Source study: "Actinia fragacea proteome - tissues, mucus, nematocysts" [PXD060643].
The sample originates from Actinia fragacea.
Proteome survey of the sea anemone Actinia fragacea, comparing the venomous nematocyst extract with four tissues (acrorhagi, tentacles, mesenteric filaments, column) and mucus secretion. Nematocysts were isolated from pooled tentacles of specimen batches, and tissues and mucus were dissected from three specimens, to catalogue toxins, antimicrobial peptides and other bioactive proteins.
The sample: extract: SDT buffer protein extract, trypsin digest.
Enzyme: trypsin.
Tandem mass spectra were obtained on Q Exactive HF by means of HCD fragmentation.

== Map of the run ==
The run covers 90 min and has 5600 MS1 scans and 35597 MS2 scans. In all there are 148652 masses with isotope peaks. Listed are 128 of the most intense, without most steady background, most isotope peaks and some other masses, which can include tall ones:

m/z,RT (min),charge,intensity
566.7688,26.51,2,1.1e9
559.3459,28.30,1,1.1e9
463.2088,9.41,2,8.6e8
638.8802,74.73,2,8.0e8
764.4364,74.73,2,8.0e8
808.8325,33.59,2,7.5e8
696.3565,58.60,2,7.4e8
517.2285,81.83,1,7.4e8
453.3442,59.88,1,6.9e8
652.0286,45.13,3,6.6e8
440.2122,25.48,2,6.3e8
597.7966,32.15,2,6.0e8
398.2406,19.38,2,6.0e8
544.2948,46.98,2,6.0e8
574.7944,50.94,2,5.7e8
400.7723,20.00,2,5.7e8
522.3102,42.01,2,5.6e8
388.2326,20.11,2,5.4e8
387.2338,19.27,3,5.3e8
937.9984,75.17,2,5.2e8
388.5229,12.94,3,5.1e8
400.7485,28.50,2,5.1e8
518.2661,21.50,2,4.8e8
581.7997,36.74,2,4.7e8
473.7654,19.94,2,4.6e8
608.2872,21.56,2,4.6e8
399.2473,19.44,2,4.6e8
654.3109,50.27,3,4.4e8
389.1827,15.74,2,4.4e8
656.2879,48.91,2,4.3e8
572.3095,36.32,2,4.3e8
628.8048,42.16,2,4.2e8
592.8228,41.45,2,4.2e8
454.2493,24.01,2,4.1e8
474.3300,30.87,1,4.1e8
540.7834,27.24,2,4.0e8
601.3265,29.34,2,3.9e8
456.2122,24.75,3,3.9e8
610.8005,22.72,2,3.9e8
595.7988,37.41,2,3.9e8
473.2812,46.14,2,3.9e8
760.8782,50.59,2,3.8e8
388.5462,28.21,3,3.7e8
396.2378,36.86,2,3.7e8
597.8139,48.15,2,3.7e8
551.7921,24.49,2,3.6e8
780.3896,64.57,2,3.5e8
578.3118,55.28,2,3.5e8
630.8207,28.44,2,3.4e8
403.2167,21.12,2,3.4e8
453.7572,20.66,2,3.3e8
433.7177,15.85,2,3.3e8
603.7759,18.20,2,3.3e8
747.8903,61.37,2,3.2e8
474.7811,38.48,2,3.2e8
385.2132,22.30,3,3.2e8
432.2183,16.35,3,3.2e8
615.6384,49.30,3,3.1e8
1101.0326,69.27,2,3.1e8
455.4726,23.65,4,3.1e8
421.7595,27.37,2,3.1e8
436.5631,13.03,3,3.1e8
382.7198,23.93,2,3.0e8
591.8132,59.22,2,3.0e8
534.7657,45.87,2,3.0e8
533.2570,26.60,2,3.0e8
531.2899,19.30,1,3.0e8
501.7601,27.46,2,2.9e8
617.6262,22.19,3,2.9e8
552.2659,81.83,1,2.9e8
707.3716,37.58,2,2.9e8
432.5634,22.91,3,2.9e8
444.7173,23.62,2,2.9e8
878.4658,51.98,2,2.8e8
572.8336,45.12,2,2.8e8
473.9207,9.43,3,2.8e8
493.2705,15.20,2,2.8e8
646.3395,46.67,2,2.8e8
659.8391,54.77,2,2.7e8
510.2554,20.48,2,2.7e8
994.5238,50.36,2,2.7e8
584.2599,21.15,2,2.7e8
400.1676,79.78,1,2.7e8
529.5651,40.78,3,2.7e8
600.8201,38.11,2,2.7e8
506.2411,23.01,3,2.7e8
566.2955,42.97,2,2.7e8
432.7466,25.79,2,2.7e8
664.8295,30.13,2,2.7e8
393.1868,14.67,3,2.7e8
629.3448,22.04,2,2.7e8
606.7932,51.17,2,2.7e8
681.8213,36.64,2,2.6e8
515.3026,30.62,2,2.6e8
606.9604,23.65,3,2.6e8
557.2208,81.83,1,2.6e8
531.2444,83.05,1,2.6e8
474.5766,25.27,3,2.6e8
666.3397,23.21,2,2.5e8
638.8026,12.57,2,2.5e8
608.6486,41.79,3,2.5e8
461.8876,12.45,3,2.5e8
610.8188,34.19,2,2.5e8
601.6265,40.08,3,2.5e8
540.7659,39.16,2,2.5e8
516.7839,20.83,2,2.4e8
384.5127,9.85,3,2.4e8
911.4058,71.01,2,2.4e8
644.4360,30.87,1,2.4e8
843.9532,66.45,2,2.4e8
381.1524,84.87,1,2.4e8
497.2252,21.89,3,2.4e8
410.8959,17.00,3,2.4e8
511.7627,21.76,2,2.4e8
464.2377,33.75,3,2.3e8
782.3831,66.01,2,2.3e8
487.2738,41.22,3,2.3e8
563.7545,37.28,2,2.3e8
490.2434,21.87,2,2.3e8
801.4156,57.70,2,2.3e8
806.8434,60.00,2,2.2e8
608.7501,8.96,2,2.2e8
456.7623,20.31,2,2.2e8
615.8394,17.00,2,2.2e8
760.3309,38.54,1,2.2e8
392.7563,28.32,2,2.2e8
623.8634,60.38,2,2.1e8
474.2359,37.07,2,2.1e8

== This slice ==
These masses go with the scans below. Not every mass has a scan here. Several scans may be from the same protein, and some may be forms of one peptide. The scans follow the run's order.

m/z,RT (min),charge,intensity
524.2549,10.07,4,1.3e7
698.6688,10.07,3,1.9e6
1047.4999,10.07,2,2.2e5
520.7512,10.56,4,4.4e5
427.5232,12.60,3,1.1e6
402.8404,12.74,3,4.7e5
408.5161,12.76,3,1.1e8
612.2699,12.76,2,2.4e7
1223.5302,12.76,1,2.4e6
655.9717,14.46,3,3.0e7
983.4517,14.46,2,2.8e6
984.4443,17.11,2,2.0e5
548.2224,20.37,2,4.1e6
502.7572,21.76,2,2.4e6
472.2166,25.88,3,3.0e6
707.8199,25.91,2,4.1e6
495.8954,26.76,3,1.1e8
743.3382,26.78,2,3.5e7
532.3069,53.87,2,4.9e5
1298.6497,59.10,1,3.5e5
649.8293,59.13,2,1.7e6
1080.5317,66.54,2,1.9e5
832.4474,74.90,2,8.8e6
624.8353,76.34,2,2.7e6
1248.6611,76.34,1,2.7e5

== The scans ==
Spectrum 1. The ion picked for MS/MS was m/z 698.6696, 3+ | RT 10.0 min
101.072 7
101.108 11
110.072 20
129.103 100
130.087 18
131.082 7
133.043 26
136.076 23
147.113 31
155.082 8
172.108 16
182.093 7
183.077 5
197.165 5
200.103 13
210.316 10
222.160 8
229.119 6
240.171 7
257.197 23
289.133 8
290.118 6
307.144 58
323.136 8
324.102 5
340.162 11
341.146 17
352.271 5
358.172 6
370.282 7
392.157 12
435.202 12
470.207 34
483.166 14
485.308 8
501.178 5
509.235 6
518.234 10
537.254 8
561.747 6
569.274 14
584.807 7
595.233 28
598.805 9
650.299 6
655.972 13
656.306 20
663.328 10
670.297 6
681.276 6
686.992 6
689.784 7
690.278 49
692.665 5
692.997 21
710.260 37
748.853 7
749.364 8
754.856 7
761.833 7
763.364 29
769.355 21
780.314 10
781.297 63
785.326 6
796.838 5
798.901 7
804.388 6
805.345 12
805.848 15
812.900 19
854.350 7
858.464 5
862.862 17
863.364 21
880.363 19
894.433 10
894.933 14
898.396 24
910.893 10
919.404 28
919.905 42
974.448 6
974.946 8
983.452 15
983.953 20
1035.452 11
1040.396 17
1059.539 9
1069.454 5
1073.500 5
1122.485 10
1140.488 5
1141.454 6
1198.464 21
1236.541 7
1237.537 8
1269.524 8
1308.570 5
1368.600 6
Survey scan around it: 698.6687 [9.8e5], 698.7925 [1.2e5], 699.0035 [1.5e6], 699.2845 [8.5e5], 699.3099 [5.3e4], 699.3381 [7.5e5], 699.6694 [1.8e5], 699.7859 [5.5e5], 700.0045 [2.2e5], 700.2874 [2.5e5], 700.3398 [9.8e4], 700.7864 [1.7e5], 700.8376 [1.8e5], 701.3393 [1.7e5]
Peak labels: 147.113 y1 +K | 307.144 y2 +C[+57.0215] | 470.207 y3 +Y | 569.274 y4 +V | 769.355 y6 +GE[+14.0157] | 898.396 y7 +E | 1035.452 y8 +H | 518.234 y8(2+) | 1122.485 y9 +S | 561.747 y9(2+) | 1236.541 y10 +N | 761.833 y13(2+) +TNA | 805.345 y14(2+) +S | 862.862 y15(2+) +D | 919.404 y16(2+) +L | 983.452 y17(2+) +K | 655.972 y17(3+) | 257.197 b2 +KK | 129.103 b2(2+) | 370.282 b3 +L | 485.308 b4 +D | 858.464 b8 | 1059.539 b10 +NS | 598.805 b11(2+) +H | 663.328 b12(2+) +E | 763.364 b14(2+) +GE[+14.0157] | 812.900 b15(2+) +V | 894.433 b16(2+) +Y | 974.448 b17(2+) +C[+57.0215] | 130.087 y1-NH3 | 289.133 y2-H2O | 290.118 y2-NH3 | 796.838 y14-NH3(2+) | 854.350 y15-NH3(2+) | 910.893 y16-NH3(2+) | 974.946 y17-NH3(2+) | 240.171 b2-NH3 | 352.271 b3-H2O | 754.856 b14-NH3(2+) | 804.388 b15-NH3(2+) | 101.108 a1 | 692.665 parent-H2O(3+) | 692.997 parent-NH3(3+) | 229.119 int. LD | 324.102 int. YC[+57.0215] | 110.072 immonium H | 133.043 immonium C(cam) | 136.076 immonium Y | 656.306 y17(3+)+i | 805.848 y14(2+)+i | 863.364 y15(2+)+i | 894.933 b16(2+)+i | 919.905 y16(2+)+i | 983.953 y17(2+)+i | 1237.537 y10+i
ID: KKLDSTNANSHEGE[+14.0157]VYC[+57.0215]K
P(correct): 0.85
Protein: Cysteine and glycine-rich protein 1-like (LOC116306377, A0A6P8IYN5, Actinia tenebrosa)

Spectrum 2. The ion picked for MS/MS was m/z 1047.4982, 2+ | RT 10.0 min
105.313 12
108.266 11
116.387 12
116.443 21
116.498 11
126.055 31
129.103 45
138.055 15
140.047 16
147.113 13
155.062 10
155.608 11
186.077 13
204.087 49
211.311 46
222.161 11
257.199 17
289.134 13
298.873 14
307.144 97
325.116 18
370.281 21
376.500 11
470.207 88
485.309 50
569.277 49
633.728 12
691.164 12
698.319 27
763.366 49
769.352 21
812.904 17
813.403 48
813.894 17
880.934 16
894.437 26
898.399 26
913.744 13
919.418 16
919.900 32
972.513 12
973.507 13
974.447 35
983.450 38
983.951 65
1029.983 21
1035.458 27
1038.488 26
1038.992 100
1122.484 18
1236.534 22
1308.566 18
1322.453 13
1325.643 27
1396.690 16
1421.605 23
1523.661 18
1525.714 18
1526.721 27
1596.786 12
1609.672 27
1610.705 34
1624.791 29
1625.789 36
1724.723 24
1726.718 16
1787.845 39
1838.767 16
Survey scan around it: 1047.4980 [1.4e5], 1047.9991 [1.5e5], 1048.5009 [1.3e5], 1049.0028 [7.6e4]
The same neutral mass and time as scan 1, whose y4, y6, y7, y8, y9, y10, y16(2+) and y17(2+) are here too. So it is probably the same peptide, though this scan can't settle it alone.
Peak labels: no assignments
ID: unassigned

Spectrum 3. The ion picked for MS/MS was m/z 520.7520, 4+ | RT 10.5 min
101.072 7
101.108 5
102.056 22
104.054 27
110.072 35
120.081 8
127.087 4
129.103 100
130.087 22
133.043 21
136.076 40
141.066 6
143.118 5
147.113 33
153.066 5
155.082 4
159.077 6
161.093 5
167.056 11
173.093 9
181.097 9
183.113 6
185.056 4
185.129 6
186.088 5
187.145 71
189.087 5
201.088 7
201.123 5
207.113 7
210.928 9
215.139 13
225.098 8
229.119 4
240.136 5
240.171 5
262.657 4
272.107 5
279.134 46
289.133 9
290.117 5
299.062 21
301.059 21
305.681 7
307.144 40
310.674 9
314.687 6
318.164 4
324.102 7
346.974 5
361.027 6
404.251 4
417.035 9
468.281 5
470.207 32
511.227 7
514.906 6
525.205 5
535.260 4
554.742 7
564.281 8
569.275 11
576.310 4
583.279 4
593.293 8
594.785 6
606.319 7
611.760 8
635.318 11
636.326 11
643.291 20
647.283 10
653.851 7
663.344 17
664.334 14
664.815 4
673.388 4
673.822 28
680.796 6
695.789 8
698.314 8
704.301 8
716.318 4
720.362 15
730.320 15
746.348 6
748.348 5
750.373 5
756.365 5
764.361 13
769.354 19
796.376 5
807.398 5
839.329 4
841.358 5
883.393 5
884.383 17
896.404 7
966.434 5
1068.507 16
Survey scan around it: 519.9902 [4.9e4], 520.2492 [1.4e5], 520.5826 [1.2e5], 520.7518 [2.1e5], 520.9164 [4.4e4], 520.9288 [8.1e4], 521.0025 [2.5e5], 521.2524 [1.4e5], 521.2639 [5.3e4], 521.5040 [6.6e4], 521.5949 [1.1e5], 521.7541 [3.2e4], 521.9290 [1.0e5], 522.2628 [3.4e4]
Against scan 1, this peptide measures about 14.01 Da lighter. Shared peaks include scan 1's b2(2+), y1, y2, y3 and y4. Moved by the same mass, divided by the ion's charge: scan 1's b14(2+) to 756.365, y7 to 884.383, y8(2+) to 511.227, y9(2+) to 554.742.
Peak labels: 147.113 y1 +K | 307.144 y2 +C[+57.0215] | 470.207 y3 +Y | 569.275 y4 +V | 698.314 y5 +E | 884.383 y7 +EG | 511.227 y8(2+) +H | 554.742 y9(2+) +S | 611.760 y10(2+) +N | 647.283 y11(2+) +A | 704.301 y12(2+) +N | 129.103 b2(2+) +KK | 673.388 b6 | 756.365 b14(2+) | 130.087 y1-NH3 | 289.133 y2-H2O | 290.117 y2-NH3 | 695.789 y12-NH3(2+) | 240.171 b2-NH3 | 468.281 b4-NH3 | 101.108 a1 | 102.056 immonium E | 110.072 immonium H | 133.043 immonium C(cam) | 136.076 immonium Y
ID: KKLDSTNANSHEGEVYC[+57.0215]K
P(correct): 0.99
Protein: Cysteine and glycine-rich protein 1-like (LOC116306377, A0A6P8IYN5, Actinia tenebrosa)

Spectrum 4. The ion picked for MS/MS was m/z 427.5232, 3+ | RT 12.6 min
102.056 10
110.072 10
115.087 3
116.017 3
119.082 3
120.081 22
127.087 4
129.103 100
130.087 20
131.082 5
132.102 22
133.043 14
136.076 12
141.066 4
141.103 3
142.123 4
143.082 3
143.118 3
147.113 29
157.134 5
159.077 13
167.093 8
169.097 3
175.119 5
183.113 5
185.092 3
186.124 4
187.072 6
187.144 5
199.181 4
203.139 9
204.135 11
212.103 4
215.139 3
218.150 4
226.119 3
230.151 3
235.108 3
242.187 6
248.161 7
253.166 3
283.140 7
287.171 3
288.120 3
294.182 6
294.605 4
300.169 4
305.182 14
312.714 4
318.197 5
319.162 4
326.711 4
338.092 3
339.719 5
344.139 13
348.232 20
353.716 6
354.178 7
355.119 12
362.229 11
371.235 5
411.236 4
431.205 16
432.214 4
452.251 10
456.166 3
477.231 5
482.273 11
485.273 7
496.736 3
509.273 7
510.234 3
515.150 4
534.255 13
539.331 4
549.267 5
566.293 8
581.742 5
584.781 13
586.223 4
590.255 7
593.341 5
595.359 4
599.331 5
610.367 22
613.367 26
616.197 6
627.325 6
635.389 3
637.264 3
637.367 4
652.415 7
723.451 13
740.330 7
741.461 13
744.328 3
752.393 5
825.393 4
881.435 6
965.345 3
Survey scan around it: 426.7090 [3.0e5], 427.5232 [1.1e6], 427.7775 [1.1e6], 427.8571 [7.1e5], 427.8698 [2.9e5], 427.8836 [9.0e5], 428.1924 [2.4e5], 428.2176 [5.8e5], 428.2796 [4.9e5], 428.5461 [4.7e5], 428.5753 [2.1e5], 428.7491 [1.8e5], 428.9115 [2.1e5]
Peak labels: 147.113 y1 +K | 248.161 y2 +T | 305.182 y3 +G | 452.251 y4 +F | 566.293 y5 +N | 825.393 y7 +C[+57.0215]V | 590.255 y9(2+) +C[+57.0215]H[+57.0215] | 456.166 b3 +TC[+57.0215]H[+57.0215] | 616.197 b4 +C[+57.0215] | 129.103 y1-H2O | 130.087 y1-NH3 | 230.151 y2-H2O | 287.171 y3-H2O | 549.267 y5-NH3 | 581.742 y9-NH3(2+) | 110.072 immonium H | 120.081 immonium F | 133.043 immonium C(cam)
ID: TC[+57.0215]H[+57.0215]C[+57.0215]VNFGTK
P(correct): 0.90
Protein: Cysteine and glycine-rich protein 1-like (LOC116306377, A0A6P8IYN5, Actinia tenebrosa)

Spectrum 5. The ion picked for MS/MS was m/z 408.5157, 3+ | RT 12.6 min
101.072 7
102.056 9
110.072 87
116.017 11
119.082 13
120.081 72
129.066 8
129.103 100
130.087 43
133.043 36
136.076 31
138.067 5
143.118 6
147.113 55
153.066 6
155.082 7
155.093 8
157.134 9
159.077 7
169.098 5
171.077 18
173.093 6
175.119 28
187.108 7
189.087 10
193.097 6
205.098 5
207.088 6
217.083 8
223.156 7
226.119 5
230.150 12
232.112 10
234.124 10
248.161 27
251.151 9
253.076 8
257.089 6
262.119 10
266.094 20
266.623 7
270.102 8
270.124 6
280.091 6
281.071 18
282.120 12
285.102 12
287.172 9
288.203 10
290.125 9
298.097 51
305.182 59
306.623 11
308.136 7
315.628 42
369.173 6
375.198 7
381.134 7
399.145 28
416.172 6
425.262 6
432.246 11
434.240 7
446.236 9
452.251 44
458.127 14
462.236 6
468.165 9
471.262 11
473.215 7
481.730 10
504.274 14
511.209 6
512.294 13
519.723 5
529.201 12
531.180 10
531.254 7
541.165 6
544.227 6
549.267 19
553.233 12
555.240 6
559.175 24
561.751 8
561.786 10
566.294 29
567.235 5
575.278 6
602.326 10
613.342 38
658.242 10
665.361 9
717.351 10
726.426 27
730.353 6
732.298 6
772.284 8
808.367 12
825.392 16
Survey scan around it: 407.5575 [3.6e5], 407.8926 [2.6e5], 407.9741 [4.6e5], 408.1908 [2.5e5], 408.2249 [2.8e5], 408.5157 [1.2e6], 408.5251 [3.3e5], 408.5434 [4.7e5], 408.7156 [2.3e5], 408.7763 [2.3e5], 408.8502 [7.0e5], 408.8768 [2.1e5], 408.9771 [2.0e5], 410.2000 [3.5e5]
Relative to scan 4, the neutral mass is about 57.02 Da lighter. Shared peaks include that scan's y1, y2, y3, y4, y5 and y7. Moved by the same mass, divided by the ion's charge: that scan's b3 to 399.145, b4 to 559.175, y9(2+) to 561.751.
Peak labels: 147.113 y1 +K | 248.161 y2 +T | 305.182 y3 +G | 452.251 y4 +F | 566.294 y5 +N | 665.361 y6 +V | 825.392 y7 +C[+57.0215] | 481.730 y8(2+) +H | 561.751 y9(2+) +C[+57.0215] | 399.145 b3 +TC[+57.0215]H | 559.175 b4 +C[+57.0215] | 280.091 b4(2+) | 658.242 b5 +V | 772.284 b6 +N | 129.103 y1-H2O | 130.087 y1-NH3 | 230.150 y2-H2O | 287.172 y3-H2O | 434.240 y4-H2O | 549.267 y5-NH3 | 808.367 y7-NH3 | 473.215 y8-NH3(2+) | 553.233 y9-NH3(2+) | 381.134 b3-H2O | 541.165 b4-H2O | 531.180 a4 | 159.077 int. GT | 205.098 int. FG | 234.124 int. NF-CO | 262.119 int. NF | 270.102 int. C[+57.0215]H-CO | 298.097 int. C[+57.0215]H | 458.127 int. C[+57.0215]HC[+57.0215] | 511.209 int. HC[+57.0215]VN | 110.072 immonium H | 120.081 immonium F | 133.043 immonium C(cam)
ID: TC[+57.0215]HC[+57.0215]VNFGTK
P(correct): 0.99
Protein: Cysteine and glycine-rich protein 1-like (LOC116306377, A0A6P8IYN5, Actinia tenebrosa)

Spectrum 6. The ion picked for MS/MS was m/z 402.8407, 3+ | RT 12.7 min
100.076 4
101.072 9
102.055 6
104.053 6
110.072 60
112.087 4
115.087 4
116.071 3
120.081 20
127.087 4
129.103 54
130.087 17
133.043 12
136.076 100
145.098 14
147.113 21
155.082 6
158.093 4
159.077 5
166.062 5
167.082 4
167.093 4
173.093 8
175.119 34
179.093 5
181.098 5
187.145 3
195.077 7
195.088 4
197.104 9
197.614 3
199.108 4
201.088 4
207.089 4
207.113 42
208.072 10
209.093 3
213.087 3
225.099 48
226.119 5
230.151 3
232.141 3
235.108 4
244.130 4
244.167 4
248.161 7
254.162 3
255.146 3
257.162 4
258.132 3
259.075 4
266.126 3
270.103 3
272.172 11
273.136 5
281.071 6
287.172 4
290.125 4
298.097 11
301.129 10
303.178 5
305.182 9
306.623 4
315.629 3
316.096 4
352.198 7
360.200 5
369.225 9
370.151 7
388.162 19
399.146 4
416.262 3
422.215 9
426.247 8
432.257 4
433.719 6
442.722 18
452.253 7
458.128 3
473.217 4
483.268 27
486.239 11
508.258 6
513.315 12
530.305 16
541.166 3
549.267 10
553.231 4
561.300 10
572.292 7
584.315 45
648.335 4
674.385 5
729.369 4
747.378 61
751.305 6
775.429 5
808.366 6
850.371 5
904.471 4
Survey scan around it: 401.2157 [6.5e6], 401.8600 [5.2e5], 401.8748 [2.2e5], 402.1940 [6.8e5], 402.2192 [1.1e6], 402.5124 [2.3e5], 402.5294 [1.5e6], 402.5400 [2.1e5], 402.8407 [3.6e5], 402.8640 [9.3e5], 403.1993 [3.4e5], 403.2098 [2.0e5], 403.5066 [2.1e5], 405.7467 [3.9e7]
Compared with scan 5, the neutral mass is about 17.02 Da lighter. The peaks in common include scan 5's b3, y1, y2, y3 and y4. Moved by the same mass, divided by the ion's charge: that scan's y5 to 549.267, y6 to 648.335, y7 to 808.366, y8(2+) to 473.217, y9(2+) to 553.231.
Peak labels: 147.113 y1 +K | 248.161 y2 +T | 305.182 y3 +G | 452.253 y4 +F | 549.267 y5 +N[-17.0265] | 648.335 y6 +V | 808.366 y7 +C[+57.0215] | 473.217 y8(2+) +H | 553.231 y9(2+) +C[+57.0215] | 399.146 b3 +TC[+57.0215]H | 129.103 y1-H2O | 130.087 y1-NH3 | 230.151 y2-H2O | 116.071 y2-NH3(2+) | 287.172 y3-H2O | 541.166 b4-H2O | 110.072 immonium H | 120.081 immonium F | 133.043 immonium C(cam)
ID: TC[+57.0215]HC[+57.0215]VN[-17.0265]FGTK
P(correct): 0.75
Protein: Cysteine and glycine-rich protein 1-like (LOC116306377, A0A6P8IYN5, Actinia tenebrosa), if the peptide is right

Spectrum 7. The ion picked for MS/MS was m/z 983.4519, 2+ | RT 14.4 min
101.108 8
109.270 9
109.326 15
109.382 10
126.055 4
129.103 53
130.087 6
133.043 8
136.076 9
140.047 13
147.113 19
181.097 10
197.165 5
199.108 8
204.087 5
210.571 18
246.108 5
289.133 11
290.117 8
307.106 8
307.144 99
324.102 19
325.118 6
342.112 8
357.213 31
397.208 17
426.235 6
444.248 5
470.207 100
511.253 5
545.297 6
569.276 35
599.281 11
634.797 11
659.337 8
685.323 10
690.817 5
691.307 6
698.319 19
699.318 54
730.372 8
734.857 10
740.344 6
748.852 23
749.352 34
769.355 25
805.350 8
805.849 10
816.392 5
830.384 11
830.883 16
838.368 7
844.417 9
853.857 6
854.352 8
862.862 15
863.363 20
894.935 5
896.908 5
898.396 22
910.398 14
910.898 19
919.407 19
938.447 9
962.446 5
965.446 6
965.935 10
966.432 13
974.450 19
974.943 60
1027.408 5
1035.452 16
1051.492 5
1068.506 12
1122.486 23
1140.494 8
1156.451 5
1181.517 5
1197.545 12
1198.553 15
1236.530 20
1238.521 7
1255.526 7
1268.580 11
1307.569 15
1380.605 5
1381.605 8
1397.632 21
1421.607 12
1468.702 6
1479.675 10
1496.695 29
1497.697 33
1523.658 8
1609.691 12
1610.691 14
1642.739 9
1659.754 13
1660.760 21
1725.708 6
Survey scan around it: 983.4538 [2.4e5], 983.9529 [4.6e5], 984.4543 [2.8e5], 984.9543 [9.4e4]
Peak labels: no assignments
ID: unknown

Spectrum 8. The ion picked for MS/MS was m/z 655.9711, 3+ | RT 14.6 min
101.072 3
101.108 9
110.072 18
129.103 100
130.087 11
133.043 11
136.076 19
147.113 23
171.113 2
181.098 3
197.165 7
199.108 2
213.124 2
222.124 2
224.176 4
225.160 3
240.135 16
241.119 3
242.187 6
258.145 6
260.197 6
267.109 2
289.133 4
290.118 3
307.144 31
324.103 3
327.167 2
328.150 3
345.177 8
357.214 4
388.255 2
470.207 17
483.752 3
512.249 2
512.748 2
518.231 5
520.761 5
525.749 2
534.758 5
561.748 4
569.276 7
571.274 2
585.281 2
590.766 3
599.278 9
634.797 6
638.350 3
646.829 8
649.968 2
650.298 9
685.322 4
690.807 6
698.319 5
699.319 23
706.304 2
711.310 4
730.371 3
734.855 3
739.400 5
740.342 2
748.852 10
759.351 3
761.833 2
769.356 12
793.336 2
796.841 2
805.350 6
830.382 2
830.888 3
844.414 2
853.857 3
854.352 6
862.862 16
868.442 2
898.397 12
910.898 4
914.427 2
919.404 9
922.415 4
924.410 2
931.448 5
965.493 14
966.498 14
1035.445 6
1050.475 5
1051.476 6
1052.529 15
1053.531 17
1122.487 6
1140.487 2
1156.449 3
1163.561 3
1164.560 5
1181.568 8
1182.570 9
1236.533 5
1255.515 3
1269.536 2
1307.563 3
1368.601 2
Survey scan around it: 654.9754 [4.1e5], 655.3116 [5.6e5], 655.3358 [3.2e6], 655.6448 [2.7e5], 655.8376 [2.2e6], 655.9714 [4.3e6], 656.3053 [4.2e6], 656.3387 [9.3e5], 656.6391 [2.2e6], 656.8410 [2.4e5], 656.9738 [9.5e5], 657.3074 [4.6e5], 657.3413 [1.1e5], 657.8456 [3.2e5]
Peak labels: no assignments
ID: no reliable match

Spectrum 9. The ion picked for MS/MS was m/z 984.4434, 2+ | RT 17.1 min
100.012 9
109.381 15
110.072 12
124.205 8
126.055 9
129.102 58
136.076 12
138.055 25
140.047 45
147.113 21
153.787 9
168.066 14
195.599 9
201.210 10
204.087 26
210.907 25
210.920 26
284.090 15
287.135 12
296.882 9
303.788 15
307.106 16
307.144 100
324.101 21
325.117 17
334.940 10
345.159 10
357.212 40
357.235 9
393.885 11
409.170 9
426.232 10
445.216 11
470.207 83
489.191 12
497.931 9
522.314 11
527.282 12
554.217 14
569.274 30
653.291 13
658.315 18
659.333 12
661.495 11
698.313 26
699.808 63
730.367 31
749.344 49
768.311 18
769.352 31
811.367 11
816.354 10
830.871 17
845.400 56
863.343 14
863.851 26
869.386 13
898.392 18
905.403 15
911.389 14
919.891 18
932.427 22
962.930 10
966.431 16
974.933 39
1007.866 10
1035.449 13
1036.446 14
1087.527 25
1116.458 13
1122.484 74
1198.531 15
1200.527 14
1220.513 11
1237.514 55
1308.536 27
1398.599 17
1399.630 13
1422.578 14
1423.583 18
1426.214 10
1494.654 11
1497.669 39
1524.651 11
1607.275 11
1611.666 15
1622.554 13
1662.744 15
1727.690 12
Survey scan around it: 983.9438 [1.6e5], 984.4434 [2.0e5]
Against scan 3, this peptide measures about 112.11 Da lighter. Recurring here: that scan's y1, y2, y3, y4 and y5.
Peak labels: 147.113 y1 +K | 307.144 y2 +C[+57.0215] | 470.207 y3 +Y | 569.274 y4 +V | 698.313 y5 +E | 1423.583 y12 | 1524.651 y13 +T | 1611.666 y14 +S | 863.851 y15(2+) +D | 357.212 b3 +KLD | 659.333 b6 +STN | 730.367 b7 +A | 1399.630 b13 | 911.389 b16(2+) +VYC[+57.0215] | 129.102 y1-H2O | 554.217 y9-NH3(2+) | 1220.513 y10-H2O | 426.232 b4-H2O | 527.282 b5-H2O | 287.135 int. TNA | 110.072 immonium H | 136.076 immonium Y
ID: KLDSTNANSH[+15.9949]EGEVYC[+57.0215]K
P(correct): 0.70
Protein: Cysteine and glycine-rich protein 1-like (LOC116306377, A0A6P8IYN5, Actinia tenebrosa), if the peptide is right

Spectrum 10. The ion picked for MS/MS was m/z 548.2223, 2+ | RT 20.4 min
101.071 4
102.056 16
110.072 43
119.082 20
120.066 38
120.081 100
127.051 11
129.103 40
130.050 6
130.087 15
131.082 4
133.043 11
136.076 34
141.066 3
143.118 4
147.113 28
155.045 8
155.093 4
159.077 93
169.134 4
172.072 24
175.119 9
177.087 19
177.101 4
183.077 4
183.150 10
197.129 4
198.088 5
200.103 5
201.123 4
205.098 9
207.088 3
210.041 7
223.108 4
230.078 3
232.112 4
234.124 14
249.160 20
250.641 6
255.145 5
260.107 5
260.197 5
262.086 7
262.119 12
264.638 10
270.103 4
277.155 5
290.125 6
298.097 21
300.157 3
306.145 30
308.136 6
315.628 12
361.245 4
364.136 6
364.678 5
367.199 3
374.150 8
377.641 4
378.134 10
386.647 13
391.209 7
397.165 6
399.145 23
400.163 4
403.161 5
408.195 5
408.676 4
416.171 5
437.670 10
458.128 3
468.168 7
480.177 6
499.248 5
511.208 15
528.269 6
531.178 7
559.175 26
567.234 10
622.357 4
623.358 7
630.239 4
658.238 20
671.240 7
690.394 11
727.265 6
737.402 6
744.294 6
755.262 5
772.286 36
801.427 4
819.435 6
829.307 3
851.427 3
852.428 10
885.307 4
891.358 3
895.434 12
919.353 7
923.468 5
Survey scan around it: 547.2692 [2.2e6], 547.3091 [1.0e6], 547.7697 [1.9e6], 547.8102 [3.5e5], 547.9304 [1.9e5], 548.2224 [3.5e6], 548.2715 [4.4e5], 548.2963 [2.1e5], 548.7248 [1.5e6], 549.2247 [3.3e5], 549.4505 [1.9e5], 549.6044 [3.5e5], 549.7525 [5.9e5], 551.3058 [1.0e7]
Compared with scan 5, the neutral mass is about 128.10 Da lighter. Shared peaks include that scan's b3, b4, b5 and b6. Moved by the same mass: that scan's y2 to 120.066 (y1 here), y3 to 177.087 (y2 here).
Peak labels: 120.066 y1 +T | 177.087 y2 +G | 262.086 b2 +TC[+57.0215] | 399.145 b3 +H | 559.175 b4 +C[+57.0215] | 658.238 b5 +V | 772.286 b6 +N | 386.647 b6(2+) | 919.353 b7 +F | 102.056 y1-H2O | 159.077 y2-H2O | 306.145 y3-H2O | 408.676 y7-H2O(2+) | 755.262 b6-NH3 | 377.641 b6-H2O(2+) | 378.134 b6-NH3(2+) | 480.177 b8-NH3(2+) | 531.178 a4 | 744.294 a6 | 891.358 a7 | 177.101 int. FG-CO | 205.098 int. FG | 232.112 int. C[+57.0215]V-CO | 234.124 int. NF-CO | 260.107 int. C[+57.0215]V | 262.119 int. NF | 270.103 int. C[+57.0215]H-CO | 298.097 int. C[+57.0215]H | 374.150 int. C[+57.0215]VN | 397.165 int. HC[+57.0215]V | 458.128 int. C[+57.0215]HC[+57.0215] | 511.208 int. HC[+57.0215]VN | 110.072 immonium H | 120.081 immonium F | 133.043 immonium C(cam)
ID: TC[+57.0215]HC[+57.0215]VNFGT
P(correct): 0.99
Protein: Cysteine and glycine-rich protein 1-like (LOC116306377, A0A6P8IYN5, Actinia tenebrosa)

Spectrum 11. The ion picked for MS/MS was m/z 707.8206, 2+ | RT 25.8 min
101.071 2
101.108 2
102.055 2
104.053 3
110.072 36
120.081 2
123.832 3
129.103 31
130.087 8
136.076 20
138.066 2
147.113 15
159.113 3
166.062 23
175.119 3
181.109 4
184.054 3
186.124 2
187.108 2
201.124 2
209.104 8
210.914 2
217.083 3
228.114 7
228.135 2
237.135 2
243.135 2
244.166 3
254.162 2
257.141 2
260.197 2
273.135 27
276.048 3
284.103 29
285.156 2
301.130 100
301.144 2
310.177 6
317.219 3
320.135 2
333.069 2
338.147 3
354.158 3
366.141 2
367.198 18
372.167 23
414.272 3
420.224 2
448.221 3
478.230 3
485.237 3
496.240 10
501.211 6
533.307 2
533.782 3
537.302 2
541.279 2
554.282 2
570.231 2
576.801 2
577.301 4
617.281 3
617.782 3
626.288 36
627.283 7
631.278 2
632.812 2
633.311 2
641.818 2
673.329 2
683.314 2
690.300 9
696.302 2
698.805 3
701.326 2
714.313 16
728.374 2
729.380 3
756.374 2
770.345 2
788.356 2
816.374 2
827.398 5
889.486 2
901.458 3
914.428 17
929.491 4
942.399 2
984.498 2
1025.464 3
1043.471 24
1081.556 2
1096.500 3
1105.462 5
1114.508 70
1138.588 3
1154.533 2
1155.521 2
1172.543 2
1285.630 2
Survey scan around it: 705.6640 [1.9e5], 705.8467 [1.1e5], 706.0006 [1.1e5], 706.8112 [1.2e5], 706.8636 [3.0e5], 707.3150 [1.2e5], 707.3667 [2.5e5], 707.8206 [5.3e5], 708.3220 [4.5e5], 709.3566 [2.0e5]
Peak labels: 147.113 y1 +K | 310.177 y2 +Y | 367.198 y3 +G | 496.240 y4 +E | 627.283 y5 +M | 714.313 y6 +S | 827.398 y7 +I | 914.428 y8 +S | 1043.471 y9 +E | 1114.508 y10 +A | 626.288 y11(2+) +H | 301.130 b2 +YH | 372.167 b3 +A | 501.211 b4 +E | 701.326 b6 +SI | 788.356 b7 +S | 1105.462 b10 +MEG | 129.103 y1-H2O | 130.087 y1-NH3 | 478.230 y4-H2O | 696.302 y6-H2O | 1025.464 y9-H2O | 1096.500 y10-H2O | 617.281 y11-H2O(2+) | 354.158 b3-H2O | 570.231 b5-H2O | 683.314 b6-H2O | 770.345 b7-H2O | 273.135 a2 | 673.329 a6 | 181.109 int. HA-CO | 201.124 int. SI | 209.104 int. HA | 217.083 int. ES | 320.135 int. HAE-H2O | 338.147 int. HAE | 101.108 immonium K | 102.055 immonium E | 104.053 immonium M | 110.072 immonium H | 136.076 immonium Y | 617.782 y11-H2O(2+)+i
ID: YHAESISMEGYK
P(correct): 0.99
Protein: Cysteine and glycine-rich protein 1-like (LOC116306377, A0A6P8IYN5, Actinia tenebrosa)

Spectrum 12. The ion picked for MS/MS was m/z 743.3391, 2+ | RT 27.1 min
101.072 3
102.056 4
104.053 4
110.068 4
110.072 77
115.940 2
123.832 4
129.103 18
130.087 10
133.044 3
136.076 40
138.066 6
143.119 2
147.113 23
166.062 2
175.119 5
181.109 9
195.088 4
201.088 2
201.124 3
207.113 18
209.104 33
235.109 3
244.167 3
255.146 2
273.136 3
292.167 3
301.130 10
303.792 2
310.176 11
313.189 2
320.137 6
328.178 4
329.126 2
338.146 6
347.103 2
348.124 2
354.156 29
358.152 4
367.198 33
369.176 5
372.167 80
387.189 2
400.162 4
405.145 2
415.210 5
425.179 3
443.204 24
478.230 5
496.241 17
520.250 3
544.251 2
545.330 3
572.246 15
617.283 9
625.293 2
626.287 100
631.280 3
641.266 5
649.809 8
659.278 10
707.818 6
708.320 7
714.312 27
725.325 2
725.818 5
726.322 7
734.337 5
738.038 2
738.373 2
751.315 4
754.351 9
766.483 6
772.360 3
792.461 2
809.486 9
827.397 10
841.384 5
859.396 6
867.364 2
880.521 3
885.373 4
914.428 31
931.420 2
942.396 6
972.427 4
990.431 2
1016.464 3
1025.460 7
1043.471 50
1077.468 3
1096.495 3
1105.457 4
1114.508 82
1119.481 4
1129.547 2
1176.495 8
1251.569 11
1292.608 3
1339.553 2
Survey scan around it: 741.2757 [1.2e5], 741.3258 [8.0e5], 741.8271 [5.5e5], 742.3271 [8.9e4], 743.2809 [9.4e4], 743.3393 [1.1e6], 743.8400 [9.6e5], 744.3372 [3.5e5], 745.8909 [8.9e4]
Against scan 11, the neutral mass is about 71.04 Da heavier. Shared peaks include that scan's y3, y4, y6, y7, y8, y9, y10 and y11(2+). Shifted by that mass: that scan's b2 to 372.167 (b3 here), b3 to 443.204 (b4 here), b4 to 572.246 (b5 here), b6 to 772.360 (b7 here), b7 to 859.396 (b8 here).
Peak labels: 147.113 y1 +K | 310.176 y2 +Y | 367.198 y3 +G | 496.241 y4 +E | 714.312 y6 +SM | 827.397 y7 +I | 914.428 y8 +S | 1043.471 y9 +E | 1114.508 y10 +A | 1251.569 y11 +H | 626.287 y11(2+) | 707.818 y12(2+) +Y | 235.109 b2 +AY | 372.167 b3 +H | 443.204 b4 +A | 572.246 b5 +E | 659.278 b6 +S | 772.360 b7 +I | 859.396 b8 +S | 990.431 b9 +M | 1119.481 b10 +E | 1176.495 b11 +G | 1339.553 b12 +Y | 129.103 y1-H2O | 130.087 y1-NH3 | 292.167 y2-H2O | 478.230 y4-H2O | 1025.460 y9-H2O | 1096.495 y10-H2O | 617.283 y11-H2O(2+) | 354.156 b3-H2O | 641.266 b6-H2O | 754.351 b7-H2O | 841.384 b8-H2O | 972.427 b9-H2O | 207.113 a2 | 415.210 a4 | 544.251 a5 | 631.280 a6 | 734.337 parent-H2O(2+) | 181.109 int. HA-CO | 201.088 int. AE | 201.124 int. SI | 209.104 int. HA | 273.136 int. YH-CO | 301.130 int. YH | 320.137 int. HAE-H2O | 338.146 int. HAE | 348.124 int. SME | 405.145 int. SMEG | 425.179 int. HAES | 102.056 immonium E | 104.053 immonium M | 110.072 immonium H | 136.076 immonium Y | 708.320 y12(2+)+i
ID: AYHAESISMEGYK
P(correct): 0.99
Protein: Cysteine and glycine-rich protein 1-like (LOC116306377, A0A6P8IYN5, Actinia tenebrosa)

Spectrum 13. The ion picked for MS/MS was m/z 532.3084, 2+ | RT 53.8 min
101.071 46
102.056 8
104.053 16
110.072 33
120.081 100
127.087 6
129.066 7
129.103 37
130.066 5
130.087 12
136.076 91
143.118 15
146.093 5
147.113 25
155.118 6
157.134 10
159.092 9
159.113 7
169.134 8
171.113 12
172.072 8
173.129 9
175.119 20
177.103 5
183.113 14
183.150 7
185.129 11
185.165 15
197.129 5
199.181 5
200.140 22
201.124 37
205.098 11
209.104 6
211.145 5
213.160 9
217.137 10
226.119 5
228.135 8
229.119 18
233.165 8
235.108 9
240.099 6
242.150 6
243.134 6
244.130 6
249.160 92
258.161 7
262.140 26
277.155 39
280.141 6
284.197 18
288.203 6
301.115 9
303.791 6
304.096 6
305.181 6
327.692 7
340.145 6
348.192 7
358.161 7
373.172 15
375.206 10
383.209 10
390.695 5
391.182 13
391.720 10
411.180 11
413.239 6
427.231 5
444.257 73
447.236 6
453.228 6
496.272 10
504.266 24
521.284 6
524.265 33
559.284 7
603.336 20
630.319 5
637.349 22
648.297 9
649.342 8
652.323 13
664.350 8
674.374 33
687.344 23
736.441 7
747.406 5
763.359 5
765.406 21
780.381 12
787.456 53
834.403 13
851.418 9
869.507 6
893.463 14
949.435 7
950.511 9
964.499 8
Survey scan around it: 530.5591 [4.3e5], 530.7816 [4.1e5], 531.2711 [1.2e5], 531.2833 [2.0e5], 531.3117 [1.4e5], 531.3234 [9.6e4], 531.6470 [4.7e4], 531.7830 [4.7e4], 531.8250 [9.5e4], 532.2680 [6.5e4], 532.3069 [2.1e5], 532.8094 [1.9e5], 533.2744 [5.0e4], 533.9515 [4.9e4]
Peak labels: 147.113 y1 +K | 262.140 y2 +D | 391.182 y3 +E | 504.266 y4 +L | 603.336 y5 +V | 674.374 y6 +A | 787.456 y7 +L | 277.155 b2 +LY | 129.103 y1-H2O | 130.087 y1-NH3 | 244.130 y2-H2O | 373.172 y3-H2O | 249.160 a2 | 284.197 int. LAV | 348.192 int. YLA | 358.161 int. LED | 413.239 int. AVLE | 102.056 immonium E | 136.076 immonium Y
ID: LYLAVLEDK
P(correct): 0.99
Protein: TNFAIP3-interacting protein 1-like (LOC116289536, A0A6P8HIE2, Actinia tenebrosa)

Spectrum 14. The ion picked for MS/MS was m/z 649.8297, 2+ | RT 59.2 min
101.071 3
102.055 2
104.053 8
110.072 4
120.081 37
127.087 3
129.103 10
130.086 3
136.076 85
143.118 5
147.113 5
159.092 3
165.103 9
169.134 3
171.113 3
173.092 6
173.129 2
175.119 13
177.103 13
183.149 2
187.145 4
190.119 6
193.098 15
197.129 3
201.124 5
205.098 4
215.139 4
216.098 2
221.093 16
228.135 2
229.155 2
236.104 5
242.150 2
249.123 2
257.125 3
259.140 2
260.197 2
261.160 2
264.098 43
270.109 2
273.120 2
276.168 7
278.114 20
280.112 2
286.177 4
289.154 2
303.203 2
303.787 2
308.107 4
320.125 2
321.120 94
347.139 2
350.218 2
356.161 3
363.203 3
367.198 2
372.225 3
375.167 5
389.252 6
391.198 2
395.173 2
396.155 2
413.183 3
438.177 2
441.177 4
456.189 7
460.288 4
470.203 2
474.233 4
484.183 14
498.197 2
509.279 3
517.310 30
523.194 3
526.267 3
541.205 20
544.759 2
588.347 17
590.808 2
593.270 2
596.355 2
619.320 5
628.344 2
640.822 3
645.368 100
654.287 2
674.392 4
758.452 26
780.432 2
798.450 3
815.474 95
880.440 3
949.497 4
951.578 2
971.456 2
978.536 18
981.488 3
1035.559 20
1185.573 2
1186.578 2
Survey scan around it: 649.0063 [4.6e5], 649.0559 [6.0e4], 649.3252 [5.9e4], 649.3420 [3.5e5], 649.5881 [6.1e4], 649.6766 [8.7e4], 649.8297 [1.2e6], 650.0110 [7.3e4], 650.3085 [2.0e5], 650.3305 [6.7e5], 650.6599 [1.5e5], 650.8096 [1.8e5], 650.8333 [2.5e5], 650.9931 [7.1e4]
Peak labels: 175.119 y1 +R | 276.168 y2 +T | 389.252 y3 +L | 460.288 y4 +A | 517.310 y5 +G | 588.347 y6 +A | 645.368 y7 +G | 758.452 y8 +L | 815.474 y9 +G | 978.536 y10 +Y | 1035.559 y11 +G | 264.098 b2 +[+43.0058]-GY | 321.120 b3 +G | 484.183 b4 +Y | 541.205 b5 +G | 654.287 b6 +L | 259.140 y2-NH3 | 372.225 y3-NH3 | 628.344 y7-NH3 | 798.450 y9-NH3 | 509.279 y11-H2O(2+) | 590.808 y12-H2O(2+) | 523.194 b5-H2O | 236.104 a2 | 456.189 a4 | 640.822 parent-H2O(2+) | 143.118 int. GL-CO | 171.113 int. GL | 187.145 int. LT-CO | 193.098 int. YG-CO | 197.129 int. LT-H2O | 215.139 int. LT | 221.093 int. YG | 228.135 int. GLG | 242.150 int. LGA | 257.125 int. GAGA | 278.114 int. GYG | 286.177 int. ALT | 391.198 int. GYGL | 441.177 int. YGYG | 136.076 immonium Y
ID: [+43.0058]-GYGYGLGAGALTR
P(correct): 0.90
Protein: Cysteine and glycine-rich protein 1-like (LOC116306377, A0A6P8IYN5, Actinia tenebrosa)

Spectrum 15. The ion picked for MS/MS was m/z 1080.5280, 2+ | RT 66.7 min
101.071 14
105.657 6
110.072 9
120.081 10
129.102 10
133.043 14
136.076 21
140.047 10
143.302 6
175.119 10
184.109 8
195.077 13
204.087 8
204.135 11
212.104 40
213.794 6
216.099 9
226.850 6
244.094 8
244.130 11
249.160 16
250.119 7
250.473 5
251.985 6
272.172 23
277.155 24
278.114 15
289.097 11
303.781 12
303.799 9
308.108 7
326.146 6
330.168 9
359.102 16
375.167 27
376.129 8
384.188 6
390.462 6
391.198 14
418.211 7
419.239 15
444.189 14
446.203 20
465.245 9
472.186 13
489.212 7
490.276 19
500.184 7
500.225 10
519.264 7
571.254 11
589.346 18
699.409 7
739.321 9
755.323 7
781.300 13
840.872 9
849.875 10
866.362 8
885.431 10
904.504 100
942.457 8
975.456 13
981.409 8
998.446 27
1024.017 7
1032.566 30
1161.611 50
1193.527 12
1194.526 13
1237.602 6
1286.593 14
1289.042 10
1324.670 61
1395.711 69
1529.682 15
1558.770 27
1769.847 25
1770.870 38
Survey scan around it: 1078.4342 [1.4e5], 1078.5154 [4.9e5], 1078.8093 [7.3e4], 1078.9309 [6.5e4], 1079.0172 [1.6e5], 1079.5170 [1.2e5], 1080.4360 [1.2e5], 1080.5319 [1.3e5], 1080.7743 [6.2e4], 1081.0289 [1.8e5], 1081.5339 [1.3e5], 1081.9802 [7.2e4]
Peak labels: 175.119 y1 +R | 272.172 y2 +P | 419.239 y3 +F | 490.276 y4 +A | 589.346 y5 +V | 904.504 y8 +PAF | 1032.566 y9 +Q | 1161.611 y10 +E | 1324.670 y11 +Y | 1395.711 y12 +A | 1558.770 y13 +Y | 1769.847 y15 +PN | 885.431 y15(2+) | 942.457 y16(2+) +N | 277.155 b2 +IY | 391.198 b3 +N | 249.160 a2 | 184.109 int. NP-CO | 212.104 int. NP | 250.119 int. YN-CO | 278.114 int. YN | 326.146 int. NPN | 375.167 int. YNP | 446.203 int. PNYA | 489.212 int. YNPN | 101.071 immonium Q | 120.081 immonium F | 136.076 immonium Y
ID: IYNPNYAYEQPAFVAFPR
P(correct): 0.90
Protein: Uncharacterized protein LOC116298900 (LOC116298900, A0A6P8I7V3, Actinia tenebrosa)

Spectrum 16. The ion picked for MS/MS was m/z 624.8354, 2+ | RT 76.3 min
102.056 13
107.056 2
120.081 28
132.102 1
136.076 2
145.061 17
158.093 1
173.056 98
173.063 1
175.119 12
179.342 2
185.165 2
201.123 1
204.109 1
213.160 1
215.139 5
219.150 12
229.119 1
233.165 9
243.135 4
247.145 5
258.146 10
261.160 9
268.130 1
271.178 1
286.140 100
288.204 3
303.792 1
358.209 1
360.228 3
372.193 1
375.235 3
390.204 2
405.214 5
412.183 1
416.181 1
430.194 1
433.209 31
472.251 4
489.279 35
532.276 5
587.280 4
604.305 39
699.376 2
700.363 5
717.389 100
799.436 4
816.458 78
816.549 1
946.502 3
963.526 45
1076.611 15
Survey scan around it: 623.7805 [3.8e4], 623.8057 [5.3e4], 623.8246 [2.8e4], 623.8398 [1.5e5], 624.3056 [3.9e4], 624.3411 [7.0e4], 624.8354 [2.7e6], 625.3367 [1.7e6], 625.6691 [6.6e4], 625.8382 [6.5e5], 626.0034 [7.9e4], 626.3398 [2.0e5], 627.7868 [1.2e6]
Peak labels: 175.119 y1 +R | 288.204 y2 +L | 375.235 y3 +S | 489.279 y4 +N | 604.305 y5 +D | 717.389 y6 +L | 816.458 y7 +V | 963.526 y8 +F | 1076.611 y9 +L | 173.056 b1 +[+43.0058]-E | 286.140 b2 +L | 433.209 b3 +F | 532.276 b4 +V | 158.093 y1-NH3 | 271.178 y2-NH3 | 358.209 y3-NH3 | 472.251 y4-NH3 | 587.280 y5-NH3 | 699.376 y6-H2O | 700.363 y6-NH3 | 799.436 y7-NH3 | 946.502 y8-NH3 | 268.130 b2-H2O | 145.061 a1 | 258.146 a2 | 405.214 a3 | 185.165 int. VL-CO | 201.123 int. SL | 213.160 int. VL | 219.150 int. FV-CO | 229.119 int. LD | 233.165 int. LF-CO | 247.145 int. FV | 261.160 int. LF | 360.228 int. LFV | 430.194 int. LDNS | 102.056 immonium E | 120.081 immonium F
ID: [+43.0058]-ELFVLDNSLR
P(correct): 0.90
Protein: Uncharacterized protein LOC116306116 (LOC116306116, A0A6P8IXB5, Actinia tenebrosa)

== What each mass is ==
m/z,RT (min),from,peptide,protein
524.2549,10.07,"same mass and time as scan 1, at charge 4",KKLDSTNANSHEGE[+14.0157]VYC[+57.0215]K,Cysteine and glycine-rich protein 1-like (A0A6P8IYN5)
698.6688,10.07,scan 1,KKLDSTNANSHEGE[+14.0157]VYC[+57.0215]K,Cysteine and glycine-rich protein 1-like (A0A6P8IYN5)
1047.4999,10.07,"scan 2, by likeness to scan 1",KKLDSTNANSHEGE[+14.0157]VYC[+57.0215]K,Cysteine and glycine-rich protein 1-like (A0A6P8IYN5)
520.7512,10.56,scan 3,KKLDSTNANSHEGEVYC[+57.0215]K,Cysteine and glycine-rich protein 1-like (A0A6P8IYN5)
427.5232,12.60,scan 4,TC[+57.0215]H[+57.0215]C[+57.0215]VNFGTK,Cysteine and glycine-rich protein 1-like (A0A6P8IYN5)
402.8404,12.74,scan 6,TC[+57.0215]HC[+57.0215]VN[-17.0265]FGTK (uncertain),"Cysteine and glycine-rich protein 1-like (A0A6P8IYN5), if the peptide is right"
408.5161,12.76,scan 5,TC[+57.0215]HC[+57.0215]VNFGTK,Cysteine and glycine-rich protein 1-like (A0A6P8IYN5)
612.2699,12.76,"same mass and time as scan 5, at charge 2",TC[+57.0215]HC[+57.0215]VNFGTK,Cysteine and glycine-rich protein 1-like (A0A6P8IYN5)
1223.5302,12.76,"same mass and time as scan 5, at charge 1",TC[+57.0215]HC[+57.0215]VNFGTK,Cysteine and glycine-rich protein 1-like (A0A6P8IYN5)
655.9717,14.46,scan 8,unlabelled,-
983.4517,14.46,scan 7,unlabelled,-
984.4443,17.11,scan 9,KLDSTNANSH[+15.9949]EGEVYC[+57.0215]K (uncertain),"Cysteine and glycine-rich protein 1-like (A0A6P8IYN5), if the peptide is right"
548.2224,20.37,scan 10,TC[+57.0215]HC[+57.0215]VNFGT,Cysteine and glycine-rich protein 1-like (A0A6P8IYN5)
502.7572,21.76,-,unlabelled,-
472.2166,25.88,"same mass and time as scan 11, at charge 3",YHAESISMEGYK,Cysteine and glycine-rich protein 1-like (A0A6P8IYN5)
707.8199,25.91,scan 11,YHAESISMEGYK,Cysteine and glycine-rich protein 1-like (A0A6P8IYN5)
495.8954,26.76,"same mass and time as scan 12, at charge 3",AYHAESISMEGYK,Cysteine and glycine-rich protein 1-like (A0A6P8IYN5)
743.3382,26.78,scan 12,AYHAESISMEGYK,Cysteine and glycine-rich protein 1-like (A0A6P8IYN5)
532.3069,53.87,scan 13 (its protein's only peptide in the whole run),LYLAVLEDK,TNFAIP3-interacting protein 1-like (A0A6P8HIE2) (rests on one peptide)
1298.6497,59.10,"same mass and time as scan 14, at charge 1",[+43.0058]-GYGYGLGAGALTR,Cysteine and glycine-rich protein 1-like (A0A6P8IYN5)
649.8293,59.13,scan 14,[+43.0058]-GYGYGLGAGALTR,Cysteine and glycine-rich protein 1-like (A0A6P8IYN5)
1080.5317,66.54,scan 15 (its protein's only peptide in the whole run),IYNPNYAYEQPAFVAFPR,Uncharacterized protein LOC116298900 (A0A6P8I7V3) (rests on one peptide)
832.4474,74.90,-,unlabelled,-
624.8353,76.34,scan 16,[+43.0058]-ELFVLDNSLR,Uncharacterized protein LOC116306116 (A0A6P8IXB5)
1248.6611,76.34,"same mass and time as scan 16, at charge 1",[+43.0058]-ELFVLDNSLR,Uncharacterized protein LOC116306116 (A0A6P8IXB5)

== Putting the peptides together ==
- Scans 1, 3, 4, 5, 10, 11, 12 and 14: 6 peptides of Cysteine and glycine-rich protein 1-like (LOC116306377, A0A6P8IYN5, Actinia tenebrosa). These scans cover residues 66-88, 156-168 and 181-198 of its 223 residues. Scans 6 and 9 may belong here too.